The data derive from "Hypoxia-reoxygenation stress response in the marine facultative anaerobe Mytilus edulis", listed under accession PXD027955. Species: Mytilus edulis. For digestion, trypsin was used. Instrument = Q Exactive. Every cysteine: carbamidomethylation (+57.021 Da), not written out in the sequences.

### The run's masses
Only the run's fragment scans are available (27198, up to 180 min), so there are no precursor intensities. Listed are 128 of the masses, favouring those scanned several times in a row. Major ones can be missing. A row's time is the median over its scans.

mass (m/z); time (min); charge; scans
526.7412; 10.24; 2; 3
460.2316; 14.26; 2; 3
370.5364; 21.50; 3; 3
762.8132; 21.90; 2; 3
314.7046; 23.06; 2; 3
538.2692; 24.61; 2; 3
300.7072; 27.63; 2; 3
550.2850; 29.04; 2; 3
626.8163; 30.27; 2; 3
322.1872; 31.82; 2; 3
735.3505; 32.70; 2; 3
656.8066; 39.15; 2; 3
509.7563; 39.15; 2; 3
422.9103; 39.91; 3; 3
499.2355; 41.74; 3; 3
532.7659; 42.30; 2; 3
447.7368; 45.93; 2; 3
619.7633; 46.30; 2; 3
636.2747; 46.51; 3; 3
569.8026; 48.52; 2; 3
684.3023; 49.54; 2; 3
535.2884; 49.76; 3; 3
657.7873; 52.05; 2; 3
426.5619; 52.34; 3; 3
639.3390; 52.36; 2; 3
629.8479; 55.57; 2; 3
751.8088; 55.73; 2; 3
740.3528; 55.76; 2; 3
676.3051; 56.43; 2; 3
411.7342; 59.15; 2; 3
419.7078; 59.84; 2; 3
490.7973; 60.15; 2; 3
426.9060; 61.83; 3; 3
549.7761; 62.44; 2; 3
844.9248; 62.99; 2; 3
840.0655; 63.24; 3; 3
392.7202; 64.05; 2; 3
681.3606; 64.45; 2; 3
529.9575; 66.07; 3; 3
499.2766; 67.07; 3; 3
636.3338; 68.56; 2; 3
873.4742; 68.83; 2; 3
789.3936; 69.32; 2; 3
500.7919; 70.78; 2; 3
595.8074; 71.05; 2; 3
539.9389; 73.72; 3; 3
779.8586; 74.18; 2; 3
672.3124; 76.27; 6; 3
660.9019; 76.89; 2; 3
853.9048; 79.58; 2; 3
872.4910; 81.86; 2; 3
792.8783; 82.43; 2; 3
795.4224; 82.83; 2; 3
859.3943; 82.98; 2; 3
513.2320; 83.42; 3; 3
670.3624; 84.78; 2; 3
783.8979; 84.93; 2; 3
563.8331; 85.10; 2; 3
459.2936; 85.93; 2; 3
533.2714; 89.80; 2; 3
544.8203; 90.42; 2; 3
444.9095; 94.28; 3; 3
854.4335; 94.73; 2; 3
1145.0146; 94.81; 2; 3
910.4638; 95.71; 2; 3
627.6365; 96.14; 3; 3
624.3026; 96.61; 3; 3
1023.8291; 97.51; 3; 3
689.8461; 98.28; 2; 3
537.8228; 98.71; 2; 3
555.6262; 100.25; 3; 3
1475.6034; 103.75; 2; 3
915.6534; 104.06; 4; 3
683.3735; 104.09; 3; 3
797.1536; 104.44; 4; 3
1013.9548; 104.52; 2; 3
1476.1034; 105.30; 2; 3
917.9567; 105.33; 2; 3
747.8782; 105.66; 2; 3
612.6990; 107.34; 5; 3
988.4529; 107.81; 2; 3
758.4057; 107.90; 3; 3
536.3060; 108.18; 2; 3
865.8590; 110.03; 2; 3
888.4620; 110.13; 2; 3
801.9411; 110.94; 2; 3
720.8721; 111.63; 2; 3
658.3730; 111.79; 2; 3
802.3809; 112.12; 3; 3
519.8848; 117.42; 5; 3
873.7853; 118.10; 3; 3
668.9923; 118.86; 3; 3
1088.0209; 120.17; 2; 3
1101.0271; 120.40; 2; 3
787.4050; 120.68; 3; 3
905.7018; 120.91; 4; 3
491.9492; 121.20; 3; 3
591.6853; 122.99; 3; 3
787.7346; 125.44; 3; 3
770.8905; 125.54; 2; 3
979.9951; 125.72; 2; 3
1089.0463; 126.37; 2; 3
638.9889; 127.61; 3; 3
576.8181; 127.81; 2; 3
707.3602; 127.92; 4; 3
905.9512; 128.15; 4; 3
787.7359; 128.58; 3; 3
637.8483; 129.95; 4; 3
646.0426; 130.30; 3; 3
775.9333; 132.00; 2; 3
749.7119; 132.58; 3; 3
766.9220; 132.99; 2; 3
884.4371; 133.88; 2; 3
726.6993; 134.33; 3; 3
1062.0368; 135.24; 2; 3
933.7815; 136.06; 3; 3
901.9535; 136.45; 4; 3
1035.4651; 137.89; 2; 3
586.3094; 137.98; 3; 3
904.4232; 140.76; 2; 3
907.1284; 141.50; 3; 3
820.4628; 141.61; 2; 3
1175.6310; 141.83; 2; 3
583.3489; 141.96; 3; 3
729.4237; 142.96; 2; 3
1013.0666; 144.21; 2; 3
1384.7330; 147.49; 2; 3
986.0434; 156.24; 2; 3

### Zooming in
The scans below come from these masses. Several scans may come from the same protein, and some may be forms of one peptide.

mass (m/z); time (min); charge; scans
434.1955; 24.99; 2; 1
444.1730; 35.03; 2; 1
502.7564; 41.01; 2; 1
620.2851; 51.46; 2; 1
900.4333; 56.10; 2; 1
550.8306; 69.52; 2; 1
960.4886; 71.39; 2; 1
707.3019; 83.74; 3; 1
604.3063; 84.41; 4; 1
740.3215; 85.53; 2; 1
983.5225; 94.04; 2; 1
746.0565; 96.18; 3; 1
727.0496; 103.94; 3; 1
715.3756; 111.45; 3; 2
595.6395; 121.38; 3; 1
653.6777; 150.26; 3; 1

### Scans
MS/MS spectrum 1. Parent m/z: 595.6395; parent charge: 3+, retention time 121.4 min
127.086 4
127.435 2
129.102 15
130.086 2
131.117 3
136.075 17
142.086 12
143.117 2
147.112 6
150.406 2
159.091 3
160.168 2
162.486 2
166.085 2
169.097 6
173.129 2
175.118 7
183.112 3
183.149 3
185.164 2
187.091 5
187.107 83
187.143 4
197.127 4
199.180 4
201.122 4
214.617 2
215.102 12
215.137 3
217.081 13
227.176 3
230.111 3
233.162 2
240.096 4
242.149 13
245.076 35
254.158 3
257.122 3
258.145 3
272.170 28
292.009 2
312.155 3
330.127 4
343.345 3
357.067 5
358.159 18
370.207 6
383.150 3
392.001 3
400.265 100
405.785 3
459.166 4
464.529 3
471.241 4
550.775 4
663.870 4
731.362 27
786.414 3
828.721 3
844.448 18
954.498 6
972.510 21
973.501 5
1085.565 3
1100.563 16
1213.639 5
Likeliest peptide: DVDEILQQLSEDPRK, 99%
Peaks accounted for: y1-H2O+ 129.102 | y1-NH3+ 130.086 | y1+ 147.112 | internal LS-CO 173.129 | internal LS-H2O 183.112 | a2+ 187.107 | internal IL-CO 199.180 | internal LS 201.122 | b2+ 215.102 | internal SE 217.081 | internal IL 227.176 | internal LQ 242.149 | internal DE 245.076 | internal PR 254.158 | internal QQ 257.122 | b3+ 330.127 | internal DEI 358.159 | internal LQQ 370.207 | y3+ 400.265 | b4+ 459.166 | internal DEIL 471.241 | y11++ 663.870 | y6+ 731.362 | y7+ 844.448 | y8-H2O+ 954.498 | y8+ 972.510 | y9+ 1100.563 | y10+ 1213.639

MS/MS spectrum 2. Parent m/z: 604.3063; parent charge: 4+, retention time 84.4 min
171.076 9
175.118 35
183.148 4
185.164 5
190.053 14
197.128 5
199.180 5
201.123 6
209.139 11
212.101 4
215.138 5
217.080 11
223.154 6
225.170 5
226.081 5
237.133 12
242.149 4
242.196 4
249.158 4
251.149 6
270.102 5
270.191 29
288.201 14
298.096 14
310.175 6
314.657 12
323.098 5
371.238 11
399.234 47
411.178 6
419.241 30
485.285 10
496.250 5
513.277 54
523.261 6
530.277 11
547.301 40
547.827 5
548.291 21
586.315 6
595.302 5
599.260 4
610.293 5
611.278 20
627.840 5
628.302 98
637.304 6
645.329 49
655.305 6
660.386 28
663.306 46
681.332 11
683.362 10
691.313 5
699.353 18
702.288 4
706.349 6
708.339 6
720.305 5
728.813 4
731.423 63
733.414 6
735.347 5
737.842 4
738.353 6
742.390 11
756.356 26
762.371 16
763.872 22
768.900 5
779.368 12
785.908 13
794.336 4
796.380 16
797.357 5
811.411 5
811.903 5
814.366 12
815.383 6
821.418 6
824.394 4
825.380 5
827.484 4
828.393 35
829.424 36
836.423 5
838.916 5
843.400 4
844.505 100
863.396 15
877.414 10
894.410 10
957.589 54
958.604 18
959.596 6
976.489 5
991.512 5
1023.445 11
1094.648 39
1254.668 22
Likeliest peptide: RLENDQSSTQCHILALQMLR with an M+1 precursor, 99%
Peaks accounted for: y1+ 175.118 | internal HI-CO 223.154 | internal LQ 242.149 | a2+ 242.196 | internal HI 251.149 | internal CH-CO 270.102 | b2+ 270.191 | y2+ 288.201 | internal CH 298.096 | b5++ 314.657 | a3+ 371.238 | b3+ 399.234 | internal CHI 411.178 | y3+ 419.241 | b4-NH3+ 496.250 | b4+ 513.277 | y4-NH3+ 530.277 | y4+ 547.301 | y9++ 547.827 | b5-H2O+ 610.293 | b5-NH3+ 611.278 | y10++ 627.840 | b5+ 628.302 | y5+ 660.386 | y11-NH3++ 683.362 | b12-NH3++ 720.305 | b12++ 728.813 | y6+ 731.423 | b6-H2O+ 738.353 | y12++ 742.390 | b6+ 756.356 | y13++ 785.908 | b7-H2O+ 825.380 | y7-NH3+ 827.484 | y14++ 829.424 | b7+ 843.400 | y7+ 844.505 | b15++ 877.414 | y8+ 957.589 | y9+ 1094.648 | y10+ 1254.668

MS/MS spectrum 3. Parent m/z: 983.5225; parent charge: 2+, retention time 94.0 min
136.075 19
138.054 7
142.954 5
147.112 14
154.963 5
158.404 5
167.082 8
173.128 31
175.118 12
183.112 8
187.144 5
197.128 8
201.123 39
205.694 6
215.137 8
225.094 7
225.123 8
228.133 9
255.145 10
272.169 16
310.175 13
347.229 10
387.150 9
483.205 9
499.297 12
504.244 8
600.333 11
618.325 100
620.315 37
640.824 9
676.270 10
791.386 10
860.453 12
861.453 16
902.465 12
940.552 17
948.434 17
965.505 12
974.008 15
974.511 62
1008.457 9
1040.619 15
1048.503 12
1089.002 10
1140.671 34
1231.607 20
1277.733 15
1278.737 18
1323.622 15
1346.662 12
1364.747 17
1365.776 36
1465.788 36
Likeliest peptide: QEELTSHTVNLLTNIPR with an M+1 precursor, 99%
Peaks accounted for: y1+ 175.118 | y2-NH3+ 255.145 | y2+ 272.169 | b3+ 387.150 | b4-NH3+ 483.205 | y4+ 499.297 | b9-H2O++ 504.244 | y5+ 600.333 | y8+ 940.552 | precursor-H2O++ 974.008 | precursor-NH3++ 974.511 | b9-NH3+ 1008.457 | y10+ 1140.671 | y11+ 1277.733 | y11+ M+1 1278.737 | y12+ 1364.747 | y13+ 1465.788

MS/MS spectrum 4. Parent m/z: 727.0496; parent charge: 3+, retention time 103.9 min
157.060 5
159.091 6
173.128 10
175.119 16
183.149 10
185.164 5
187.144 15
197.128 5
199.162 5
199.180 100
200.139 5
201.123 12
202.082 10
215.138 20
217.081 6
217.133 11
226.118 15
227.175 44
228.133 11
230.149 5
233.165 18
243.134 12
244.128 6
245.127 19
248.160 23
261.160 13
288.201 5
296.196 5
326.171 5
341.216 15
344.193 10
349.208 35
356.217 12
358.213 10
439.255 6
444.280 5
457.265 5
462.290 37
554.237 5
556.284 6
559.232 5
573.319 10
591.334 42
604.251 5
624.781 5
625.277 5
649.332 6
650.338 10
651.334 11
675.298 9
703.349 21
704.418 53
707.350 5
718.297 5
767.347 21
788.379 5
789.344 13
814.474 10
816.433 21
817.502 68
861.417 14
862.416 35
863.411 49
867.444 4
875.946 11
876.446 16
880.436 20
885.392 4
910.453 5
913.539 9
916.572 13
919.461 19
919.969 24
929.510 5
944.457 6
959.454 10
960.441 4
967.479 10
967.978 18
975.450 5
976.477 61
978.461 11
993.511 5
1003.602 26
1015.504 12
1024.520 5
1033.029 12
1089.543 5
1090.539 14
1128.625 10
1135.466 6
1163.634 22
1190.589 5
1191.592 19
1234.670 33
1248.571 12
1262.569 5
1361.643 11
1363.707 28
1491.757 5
Likeliest peptide: ILNSGSDKEACSVLLELTTK with an M+1 precursor, 99%
Peaks accounted for: internal LT-CO 187.144 | internal LT-H2O 197.128 | a2+ 199.180 | internal LN-CO 200.139 | internal NS 202.082 | internal LT 215.138 | b2+ 227.175 | internal LN 228.133 | y2-H2O+ 230.149 | internal LE 243.134 | internal DK 244.128 | y2+ 248.160 | b3+ 341.216 | y3+ 349.208 | internal LLE 356.217 | y4-H2O+ 444.280 | internal LELT 457.265 | y4+ 462.290 | y5-H2O+ 573.319 | y5+ 591.334 | y6+ 704.418 | y7+ 817.502 | y16-NH3++ 867.444 | y16++ 875.946 | y16++ M+1 876.446 | y17-H2O++ 910.453 | y8+ 916.572 | y17++ 919.461 | y17++ M+1 919.969 | b9+ 944.457 | y18-H2O++ 967.479 | y18-NH3++ 967.978 | y18++ 976.477 | y9+ 1003.602 | b10+ 1015.504 | y19-NH3++ 1024.520 | y19++ 1033.029 | y10+ 1163.634 | y11+ 1234.670 | b12+ 1262.569 | b13+ 1361.643 | y12+ 1363.707

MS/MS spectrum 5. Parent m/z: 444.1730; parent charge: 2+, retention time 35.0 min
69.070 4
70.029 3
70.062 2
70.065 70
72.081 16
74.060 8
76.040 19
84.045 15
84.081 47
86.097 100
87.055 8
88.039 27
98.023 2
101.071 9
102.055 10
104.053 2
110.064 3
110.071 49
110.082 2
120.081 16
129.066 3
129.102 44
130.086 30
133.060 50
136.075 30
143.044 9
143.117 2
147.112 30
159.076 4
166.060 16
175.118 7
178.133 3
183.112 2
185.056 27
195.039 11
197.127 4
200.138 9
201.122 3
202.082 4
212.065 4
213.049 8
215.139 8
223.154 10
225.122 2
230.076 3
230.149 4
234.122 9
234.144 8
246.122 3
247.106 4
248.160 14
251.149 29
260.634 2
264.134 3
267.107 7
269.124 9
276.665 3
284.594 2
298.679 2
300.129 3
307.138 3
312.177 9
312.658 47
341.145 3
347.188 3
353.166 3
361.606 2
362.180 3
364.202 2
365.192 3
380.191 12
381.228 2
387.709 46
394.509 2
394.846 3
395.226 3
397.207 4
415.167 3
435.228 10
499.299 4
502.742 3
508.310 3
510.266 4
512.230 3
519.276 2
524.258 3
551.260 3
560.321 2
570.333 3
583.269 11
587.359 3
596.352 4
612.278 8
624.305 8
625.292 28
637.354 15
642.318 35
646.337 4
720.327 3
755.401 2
Likeliest peptide: unidentified

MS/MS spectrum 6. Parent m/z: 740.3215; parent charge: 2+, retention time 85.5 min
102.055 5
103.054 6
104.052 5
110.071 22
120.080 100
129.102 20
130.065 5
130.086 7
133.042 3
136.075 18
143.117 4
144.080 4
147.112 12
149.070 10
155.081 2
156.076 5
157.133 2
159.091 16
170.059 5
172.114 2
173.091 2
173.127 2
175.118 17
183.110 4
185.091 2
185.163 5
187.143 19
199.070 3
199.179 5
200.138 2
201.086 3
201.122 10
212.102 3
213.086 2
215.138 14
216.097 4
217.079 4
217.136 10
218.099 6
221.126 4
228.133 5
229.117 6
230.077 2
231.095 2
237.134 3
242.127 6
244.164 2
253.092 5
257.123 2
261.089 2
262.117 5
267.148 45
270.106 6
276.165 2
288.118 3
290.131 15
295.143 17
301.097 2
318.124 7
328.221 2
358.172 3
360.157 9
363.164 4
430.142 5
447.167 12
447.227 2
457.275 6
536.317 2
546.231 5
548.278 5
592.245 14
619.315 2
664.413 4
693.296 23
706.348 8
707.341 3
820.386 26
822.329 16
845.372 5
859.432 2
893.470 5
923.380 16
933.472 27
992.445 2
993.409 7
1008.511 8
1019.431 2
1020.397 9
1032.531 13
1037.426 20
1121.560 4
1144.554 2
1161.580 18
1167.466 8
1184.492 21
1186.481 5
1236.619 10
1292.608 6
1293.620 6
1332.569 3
Likeliest peptide: FFFNTETGACER with an M+1 precursor, 99%
Peaks accounted for: Imm-E 102.055 | Imm-F 120.080 | Imm-C(cam) 133.042 | y1+ 175.118 | a2+ 267.148 | internal ETG-H2O 270.106 | internal ETG 288.118 | b2+ 295.143 | internal FNT 363.164 | y3-NH3+ 447.167 | y5+ 592.245 | y6+ 693.296 | y7+ 822.329 | y8+ 923.380 | y9-NH3+ 1020.397 | y9+ 1037.426 | y10-NH3+ 1167.466 | y10+ 1184.492

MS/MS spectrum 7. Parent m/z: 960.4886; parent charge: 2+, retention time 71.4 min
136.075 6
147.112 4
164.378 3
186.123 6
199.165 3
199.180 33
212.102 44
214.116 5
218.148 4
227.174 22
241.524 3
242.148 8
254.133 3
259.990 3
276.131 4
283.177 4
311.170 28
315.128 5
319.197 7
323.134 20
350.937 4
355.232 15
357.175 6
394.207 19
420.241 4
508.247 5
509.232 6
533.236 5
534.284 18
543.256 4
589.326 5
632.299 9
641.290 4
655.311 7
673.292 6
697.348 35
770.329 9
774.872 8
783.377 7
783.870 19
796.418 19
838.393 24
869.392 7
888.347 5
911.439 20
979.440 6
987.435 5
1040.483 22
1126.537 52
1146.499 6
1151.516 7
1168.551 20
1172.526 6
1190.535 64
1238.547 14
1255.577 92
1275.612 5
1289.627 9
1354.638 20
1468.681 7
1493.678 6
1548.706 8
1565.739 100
Likeliest peptide: ILQPNVSQEDVYNTTAK, 99%
Peaks accounted for: Imm-Y 136.075 | y1+ 147.112 | internal NV-CO 186.123 | a2+ 199.180 | internal PN 212.102 | internal NV 214.116 | y2+ 218.148 | b2+ 227.174 | internal LQ 242.148 | internal PNV 311.170 | y3+ 319.197 | b3+ 355.232 | y4+ 420.241 | y5+ 534.284 | y6+ 697.348 | y14-NH3++ 774.872 | y14++ 783.377 | y7+ 796.418 | y15-H2O++ 838.393 | y8+ 911.439 | y9+ 1040.483 | y10-NH3+ 1151.516 | y10+ 1168.551 | y11-NH3+ 1238.547 | y11+ 1255.577 | y12+ 1354.638 | y13+ 1468.681 | y14-NH3+ 1548.706 | y14+ 1565.739

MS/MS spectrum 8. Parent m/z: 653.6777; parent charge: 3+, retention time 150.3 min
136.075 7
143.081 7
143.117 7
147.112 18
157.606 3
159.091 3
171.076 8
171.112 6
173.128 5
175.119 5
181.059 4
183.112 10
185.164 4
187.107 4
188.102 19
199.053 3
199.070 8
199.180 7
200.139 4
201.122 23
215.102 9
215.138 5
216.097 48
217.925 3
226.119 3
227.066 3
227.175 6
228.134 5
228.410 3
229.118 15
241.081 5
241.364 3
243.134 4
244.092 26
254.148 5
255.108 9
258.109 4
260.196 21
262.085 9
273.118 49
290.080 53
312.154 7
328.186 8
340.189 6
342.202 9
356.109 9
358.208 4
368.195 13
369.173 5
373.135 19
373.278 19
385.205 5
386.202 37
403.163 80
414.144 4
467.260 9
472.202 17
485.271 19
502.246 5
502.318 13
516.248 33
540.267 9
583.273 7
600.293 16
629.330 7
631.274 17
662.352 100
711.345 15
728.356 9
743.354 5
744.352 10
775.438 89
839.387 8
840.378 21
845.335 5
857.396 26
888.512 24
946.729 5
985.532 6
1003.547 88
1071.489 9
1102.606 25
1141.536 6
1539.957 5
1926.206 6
Likeliest peptide: NTGLVDQEVDLICEILK, 99%
Peaks accounted for: internal GL-CO 143.117 | y1+ 147.112 | internal GL 171.112 | internal VD-CO 187.107 | a2+ 188.102 | b2-NH3+ 199.070 | internal LI-CO 199.180 | internal EV-CO 201.122 | internal VD 215.102 | internal EI-CO 215.138 | b2+ 216.097 | internal LI 227.175 | internal EV 229.118 | internal EI 243.134 | internal DQ 244.092 | b3-H2O+ 255.108 | internal QE 258.109 | y2+ 260.196 | internal CE-CO 262.085 | b3+ 273.118 | internal CE 290.080 | internal LVD 328.186 | internal DLI 342.202 | a4+ 358.208 | b4-H2O+ 368.195 | b4-NH3+ 369.173 | internal DQE 373.135 | y3+ 373.278 | internal GLVD 385.205 | b4+ 386.202 | internal ICE 403.163 | b5-H2O+ 467.260 | internal VDQE 472.202 | b5+ 485.271 | y4+ 502.318 | internal LICE 516.248 | b6-NH3+ 583.273 | b6+ 600.293 | y5+ 662.352 | b7+ 728.356 | y6+ 775.438 | b8-H2O+ 839.387 | b8-NH3+ 840.378 | b8+ 857.396 | y7+ 888.512 | y8-H2O+ 985.532 | y8+ 1003.547 | b10+ 1071.489 | y9+ 1102.606

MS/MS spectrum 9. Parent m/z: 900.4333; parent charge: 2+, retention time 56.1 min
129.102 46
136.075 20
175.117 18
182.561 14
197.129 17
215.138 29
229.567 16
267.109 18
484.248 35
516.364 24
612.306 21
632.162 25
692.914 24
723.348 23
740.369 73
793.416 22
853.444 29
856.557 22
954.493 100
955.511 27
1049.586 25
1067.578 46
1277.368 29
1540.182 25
Likeliest peptide: ELSDCQLTIQQHEAK, 90%
Peaks accounted for: y1-H2O+ 129.102 | a2+ 215.138 | internal HE 267.109 | y4+ 484.248 | y5+ 612.306 | y6+ 740.369 | y7+ 853.444 | y8+ 954.493 | y9+ 1067.578

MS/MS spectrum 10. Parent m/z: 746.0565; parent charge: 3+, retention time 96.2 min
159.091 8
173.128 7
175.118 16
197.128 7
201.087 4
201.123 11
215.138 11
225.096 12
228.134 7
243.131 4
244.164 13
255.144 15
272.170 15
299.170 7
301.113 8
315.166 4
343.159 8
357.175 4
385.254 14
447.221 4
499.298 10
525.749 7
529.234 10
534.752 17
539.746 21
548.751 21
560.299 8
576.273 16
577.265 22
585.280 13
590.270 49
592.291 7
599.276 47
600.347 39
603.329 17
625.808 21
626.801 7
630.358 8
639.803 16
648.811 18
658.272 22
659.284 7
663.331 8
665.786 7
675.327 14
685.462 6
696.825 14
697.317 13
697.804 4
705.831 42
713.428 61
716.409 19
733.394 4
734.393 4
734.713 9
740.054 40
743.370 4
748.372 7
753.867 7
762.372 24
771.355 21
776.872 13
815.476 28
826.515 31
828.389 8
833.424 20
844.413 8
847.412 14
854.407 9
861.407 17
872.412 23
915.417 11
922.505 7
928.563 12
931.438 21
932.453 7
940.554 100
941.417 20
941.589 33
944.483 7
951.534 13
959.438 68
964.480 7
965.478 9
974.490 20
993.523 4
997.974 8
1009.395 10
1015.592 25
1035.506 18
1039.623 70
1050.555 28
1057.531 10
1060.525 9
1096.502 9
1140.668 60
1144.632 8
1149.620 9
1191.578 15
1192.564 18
Likeliest peptide: DRQEELTSHTVNLLTNIPR, 99%
Peaks accounted for: internal TV-CO 173.128 | y1+ 175.118 | internal LT-H2O 197.128 | internal TV 201.123 | internal LT 215.138 | internal SH 225.096 | internal NL 228.134 | internal EL 243.131 | y2-NH3+ 255.144 | y2+ 272.170 | internal TVN 315.166 | y3+ 385.254 | y4+ 499.298 | b4+ 529.234 | b9-H2O++ 539.746 | b9++ 548.751 | b10-H2O++ 590.270 | b10++ 599.276 | y5+ 600.347 | y11-H2O++ 630.358 | b11-H2O++ 639.803 | b11++ 648.811 | b5+ 658.272 | b12-H2O++ 696.825 | b12-NH3++ 697.317 | b12++ 705.831 | y6+ 713.428 | precursor-H2O+++ 740.054 | a6+ 743.370 | b13-NH3++ 753.867 | b13++ 762.372 | b6+ 771.355 | y7+ 826.515 | a7+ 844.413 | b7+ 872.412 | a8+ 931.438 | y8+ 940.554 | b8+ 959.438 | b17-NH3++ 974.490 | y9+ 1039.623 | b9+ 1096.502 | y10+ 1140.668

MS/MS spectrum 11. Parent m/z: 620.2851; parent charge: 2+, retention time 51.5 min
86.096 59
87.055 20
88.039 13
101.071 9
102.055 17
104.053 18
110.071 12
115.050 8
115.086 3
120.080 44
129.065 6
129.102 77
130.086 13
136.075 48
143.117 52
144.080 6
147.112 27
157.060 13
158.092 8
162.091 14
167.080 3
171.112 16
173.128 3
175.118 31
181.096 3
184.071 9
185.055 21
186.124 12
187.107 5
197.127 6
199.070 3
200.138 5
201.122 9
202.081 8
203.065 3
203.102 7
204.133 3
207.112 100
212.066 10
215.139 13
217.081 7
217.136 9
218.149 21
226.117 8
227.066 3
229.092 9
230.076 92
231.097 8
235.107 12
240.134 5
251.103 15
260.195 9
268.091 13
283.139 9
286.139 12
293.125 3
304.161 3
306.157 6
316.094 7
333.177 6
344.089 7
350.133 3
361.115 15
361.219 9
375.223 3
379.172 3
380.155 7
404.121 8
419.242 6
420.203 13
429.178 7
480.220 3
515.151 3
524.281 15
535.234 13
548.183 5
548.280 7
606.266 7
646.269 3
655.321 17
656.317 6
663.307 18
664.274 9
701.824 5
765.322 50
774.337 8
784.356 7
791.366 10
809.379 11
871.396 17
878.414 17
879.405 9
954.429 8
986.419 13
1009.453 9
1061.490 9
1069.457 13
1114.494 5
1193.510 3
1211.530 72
Likeliest peptide: GIDYQCQDIK, 99%
Peaks accounted for: Imm-L/I 86.096 | Imm-D 88.039 | Imm-Q 101.071 | y1-H2O+ 129.102 | y1-NH3+ 130.086 | Imm-Y 136.075 | a2+ 143.117 | y1+ 147.112 | b2+ 171.112 | y2+ 260.195 | b3+ 286.139 | y3+ 375.223 | internal CQD 404.121 | y8++ 535.234 | y5+ 663.307 | y6-NH3+ 774.337 | y6+ 791.366 | y7+ 954.429 | y8+ 1069.457
Apparently also in the isolation window: DNMITEDSDAK, charge 2, m/z 619.76; its peaks: y2+ 218.149 | b2+ 230.076 | y3+ 333.177 | b3+ 361.115 | y6+ 664.274 | y7+ 765.322 | y9+ 1009.453

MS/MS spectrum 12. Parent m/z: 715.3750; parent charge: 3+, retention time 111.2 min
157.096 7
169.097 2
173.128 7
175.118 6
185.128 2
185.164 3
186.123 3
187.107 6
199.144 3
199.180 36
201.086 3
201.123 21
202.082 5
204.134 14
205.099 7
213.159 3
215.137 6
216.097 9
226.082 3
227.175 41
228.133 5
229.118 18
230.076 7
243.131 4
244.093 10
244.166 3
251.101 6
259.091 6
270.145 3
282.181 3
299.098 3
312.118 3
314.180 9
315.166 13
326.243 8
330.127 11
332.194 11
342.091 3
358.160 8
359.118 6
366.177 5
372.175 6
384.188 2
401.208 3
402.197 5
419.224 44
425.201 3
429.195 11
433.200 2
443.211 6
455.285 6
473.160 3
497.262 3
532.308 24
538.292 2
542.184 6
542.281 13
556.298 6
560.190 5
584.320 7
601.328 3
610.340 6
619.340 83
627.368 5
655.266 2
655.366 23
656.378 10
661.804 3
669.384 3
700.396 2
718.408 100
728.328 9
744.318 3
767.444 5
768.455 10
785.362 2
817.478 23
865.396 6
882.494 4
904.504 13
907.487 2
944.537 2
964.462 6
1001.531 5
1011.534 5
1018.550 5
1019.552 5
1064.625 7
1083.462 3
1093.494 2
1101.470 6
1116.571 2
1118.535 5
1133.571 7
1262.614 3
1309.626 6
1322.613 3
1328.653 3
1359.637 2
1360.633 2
Likeliest peptide: no peptide assigned

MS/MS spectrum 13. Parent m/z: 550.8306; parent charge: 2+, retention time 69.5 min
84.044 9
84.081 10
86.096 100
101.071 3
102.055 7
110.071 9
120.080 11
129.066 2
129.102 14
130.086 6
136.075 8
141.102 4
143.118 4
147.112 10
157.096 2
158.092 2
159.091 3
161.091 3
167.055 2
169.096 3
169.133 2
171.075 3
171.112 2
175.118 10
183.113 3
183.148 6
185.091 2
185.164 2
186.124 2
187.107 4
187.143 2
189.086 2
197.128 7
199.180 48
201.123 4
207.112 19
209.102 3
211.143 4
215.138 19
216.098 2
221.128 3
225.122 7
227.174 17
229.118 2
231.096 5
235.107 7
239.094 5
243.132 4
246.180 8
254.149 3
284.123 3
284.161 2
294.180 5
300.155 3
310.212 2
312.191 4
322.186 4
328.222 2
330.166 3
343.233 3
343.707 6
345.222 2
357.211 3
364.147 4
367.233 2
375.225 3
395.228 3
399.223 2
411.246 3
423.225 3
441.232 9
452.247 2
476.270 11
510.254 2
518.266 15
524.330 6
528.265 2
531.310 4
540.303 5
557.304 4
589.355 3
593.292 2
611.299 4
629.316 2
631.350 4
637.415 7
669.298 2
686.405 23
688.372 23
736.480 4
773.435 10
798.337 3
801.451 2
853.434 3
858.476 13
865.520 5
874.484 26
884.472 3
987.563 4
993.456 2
Likeliest peptide: LLTSPITEVK, 99%
Peaks accounted for: Imm-E-H2O 84.044 | Imm-K-NH3 84.081 | Imm-L/I 86.096 | Imm-E 102.055 | y1-H2O+ 129.102 | y1-NH3+ 130.086 | y1+ 147.112 | internal SP-CO 157.096 | internal TS-CO 161.091 | internal TS-H2O 171.075 | internal PI-CO 183.148 | internal SP 185.091 | internal LT-CO 187.143 | internal TS 189.086 | internal LT-H2O 197.128 | a2+ 199.180 | internal EV-CO 201.123 | internal PI 211.143 | internal LT 215.138 | b2+ 227.174 | internal EV 229.118 | internal TE 231.096 | y2+ 246.180 | internal PIT-H2O 294.180 | b3-H2O+ 310.212 | internal PIT 312.191 | b3+ 328.222 | internal TEV 330.166 | y6++ 343.707 | y3-H2O+ 357.211 | y3+ 375.225 | internal LTSP 399.223 | internal PITE 441.232 | y4+ 476.270 | internal PITEV 540.303 | y5+ 589.355 | y6+ 686.405 | y7+ 773.435 | y8+ 874.484 | y9+ 987.563

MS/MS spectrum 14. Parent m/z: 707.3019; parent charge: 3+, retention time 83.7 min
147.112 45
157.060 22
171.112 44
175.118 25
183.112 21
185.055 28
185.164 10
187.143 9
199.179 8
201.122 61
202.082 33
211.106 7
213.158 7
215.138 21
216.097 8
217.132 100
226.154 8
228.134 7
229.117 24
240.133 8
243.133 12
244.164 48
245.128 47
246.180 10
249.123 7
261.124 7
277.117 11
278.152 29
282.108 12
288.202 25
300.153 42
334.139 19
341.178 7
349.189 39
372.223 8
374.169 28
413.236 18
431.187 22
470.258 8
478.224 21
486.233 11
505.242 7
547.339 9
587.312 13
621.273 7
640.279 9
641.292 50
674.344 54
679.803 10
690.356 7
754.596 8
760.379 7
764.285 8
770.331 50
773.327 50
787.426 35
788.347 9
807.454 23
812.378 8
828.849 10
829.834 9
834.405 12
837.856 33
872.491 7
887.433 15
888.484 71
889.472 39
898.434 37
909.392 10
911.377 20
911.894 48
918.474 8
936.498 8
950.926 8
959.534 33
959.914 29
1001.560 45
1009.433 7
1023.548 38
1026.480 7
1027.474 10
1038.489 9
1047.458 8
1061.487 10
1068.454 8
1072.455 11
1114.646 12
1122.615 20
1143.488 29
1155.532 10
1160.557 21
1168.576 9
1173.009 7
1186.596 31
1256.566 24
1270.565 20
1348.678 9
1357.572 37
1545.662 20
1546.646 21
Likeliest peptide: SNPFEGMSDEQKEYEAMK, 99%
Peaks accounted for: y1+ 147.112 | b2-NH3+ 185.055 | b2+ 202.082 | y2-NH3+ 261.124 | y2+ 278.152 | b3-NH3+ 282.108 | internal FEG 334.139 | y3+ 349.189 | internal PFE 374.169 | internal PFEG 431.187 | y4+ 478.224 | y8-NH3++ 505.242 | y16+++ 640.279 | y5+ 641.292 | y6+ 770.331 | y13++ 773.327 | y14-H2O++ 828.849 | y14++ 837.856 | y7+ 898.434 | y15++ 911.377 | y16-H2O++ 950.926 | y16++ 959.914 | y8+ 1026.480 | y9+ 1155.532 | y10+ 1270.565 | y11+ 1357.572 | y13+ 1545.662
Apparently also in the isolation window: AVELLTLSSQGAPK, charge 2, m/z 707.40; its peaks: b2+ 171.112 | y2+ 244.164 | b3+ 300.153 | y4+ 372.223 | b4+ 413.236 | y6+ 587.312 | y7+ 674.344 | y8+ 787.426 | y10+ 1001.560 | y11+ 1114.646

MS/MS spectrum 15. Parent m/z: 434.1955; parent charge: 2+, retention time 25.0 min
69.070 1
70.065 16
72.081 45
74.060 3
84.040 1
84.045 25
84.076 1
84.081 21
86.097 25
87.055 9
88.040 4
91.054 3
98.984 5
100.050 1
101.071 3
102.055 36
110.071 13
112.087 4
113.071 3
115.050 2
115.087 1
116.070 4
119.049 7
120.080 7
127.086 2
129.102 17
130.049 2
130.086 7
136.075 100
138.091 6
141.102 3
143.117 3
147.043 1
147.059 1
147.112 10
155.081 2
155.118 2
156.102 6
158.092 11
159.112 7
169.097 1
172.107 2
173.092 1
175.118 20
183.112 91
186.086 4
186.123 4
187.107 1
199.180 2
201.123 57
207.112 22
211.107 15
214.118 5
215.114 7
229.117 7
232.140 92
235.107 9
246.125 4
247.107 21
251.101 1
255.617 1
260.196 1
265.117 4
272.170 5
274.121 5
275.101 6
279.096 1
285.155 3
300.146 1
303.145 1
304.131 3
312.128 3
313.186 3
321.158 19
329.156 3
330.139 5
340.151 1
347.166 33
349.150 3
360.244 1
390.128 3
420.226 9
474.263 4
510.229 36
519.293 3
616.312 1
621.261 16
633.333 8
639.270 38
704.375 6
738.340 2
Likeliest peptide: EVEYDGR, 99%
Peaks accounted for: Imm-V 72.081 | Imm-E-H2O 84.045 | Imm-D 88.040 | a1+ 102.055 | Imm-R-NH3 112.087 | Imm-Y 136.075 | y1-NH3+ 158.092 | y1+ 175.118 | a2+ 201.123 | b2-H2O+ 211.107 | y2-NH3+ 215.114 | b2+ 229.117 | y2+ 232.140 | y4-NH3++ 247.107 | internal YD-CO 251.101 | y4++ 255.617 | internal YD 279.096 | y3-H2O+ 329.156 | y3-NH3+ 330.139 | b3-H2O+ 340.151 | y3+ 347.166 | y4+ 510.229 | y5-H2O+ 621.261 | y5+ 639.270 | y6+ 738.340

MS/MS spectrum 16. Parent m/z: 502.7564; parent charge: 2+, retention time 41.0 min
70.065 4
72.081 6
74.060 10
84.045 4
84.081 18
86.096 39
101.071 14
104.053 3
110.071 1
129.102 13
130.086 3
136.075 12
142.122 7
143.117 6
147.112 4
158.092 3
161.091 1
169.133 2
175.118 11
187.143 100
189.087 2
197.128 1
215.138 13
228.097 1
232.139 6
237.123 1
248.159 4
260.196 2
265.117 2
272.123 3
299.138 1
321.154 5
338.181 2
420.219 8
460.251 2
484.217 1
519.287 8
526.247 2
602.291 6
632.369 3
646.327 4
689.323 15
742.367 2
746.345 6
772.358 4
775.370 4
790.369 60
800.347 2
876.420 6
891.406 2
Likeliest peptide: KTEWLDGR, 90%
Peaks accounted for: Imm-T 74.060 | Imm-E-H2O 84.045 | Imm-K-NH3 84.081 | Imm-L/I 86.096 | y1-NH3+ 158.092 | y1+ 175.118 | y2+ 232.139 | y4+ 460.251 | y5+ 646.327 | y6+ 775.370 | y7+ 876.420

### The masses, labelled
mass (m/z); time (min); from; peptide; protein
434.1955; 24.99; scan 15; EVEYDGR; Synembryn-A (A0A8S3TNJ0)
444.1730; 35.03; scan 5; unassigned; -
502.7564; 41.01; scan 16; KTEWLDGR; Peptidyl-prolyl cis-trans isomerase (A0A8S3SEX5)
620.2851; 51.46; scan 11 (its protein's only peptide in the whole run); GIDYQCQDIK; Methyltransferase domain-containing protein (A0A8S3T5Y3) (rests on one peptide)
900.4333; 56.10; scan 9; ELSDCQLTIQQHEAK; Kinesin-like protein (A0A8S3TA02)
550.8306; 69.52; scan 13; LLTSPITEVK; Synembryn-A (A0A8S3TNJ0)
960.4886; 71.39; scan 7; ILQPNVSQEDVYNTTAK; Kinesin-like protein (A0A8S3TA02)
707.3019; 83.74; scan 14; SNPFEGMSDEQKEYEAMK; Synembryn-A (A0A8S3TNJ0)
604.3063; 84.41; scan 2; RLENDQSSTQCHILALQMLR with an M+1 precursor; Synembryn-A (A0A8S3TNJ0)
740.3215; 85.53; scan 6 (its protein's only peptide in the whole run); FFFNTETGACER with an M+1 precursor; TFPI (A0A8S3S710) (rests on one peptide)
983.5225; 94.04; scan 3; QEELTSHTVNLLTNIPR with an M+1 precursor; Synembryn-A (A0A8S3TNJ0)
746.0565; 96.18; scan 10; DRQEELTSHTVNLLTNIPR; Synembryn-A (A0A8S3TNJ0)
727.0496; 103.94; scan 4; ILNSGSDKEACSVLLELTTK with an M+1 precursor; Synembryn-A (A0A8S3TNJ0)
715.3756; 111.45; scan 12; unassigned; -
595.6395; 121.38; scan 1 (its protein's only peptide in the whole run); DVDEILQQLSEDPRK; Sperm-associated antigen 17 (A0A8S3TS66) (rests on one peptide)
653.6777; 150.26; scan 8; NTGLVDQEVDLICEILK; Synembryn-A (A0A8S3TNJ0)

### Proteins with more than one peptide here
- Scans 2, 3, 4, 8, 10, 13, 14 and 15: 8 peptides of Synembryn-A (MEDL_45768, A0A8S3TNJ0). These scans cover residues 10-29, 54-73, 216-232, 273-291, 313-319, 396-405 and 482-499 of its 549 residues.
- Scans 7 and 9: 2 peptides of Kinesin-like protein (MEDL_40370, A0A8S3TA02). These scans cover residues 64-80 and 641-655 of its 981 residues.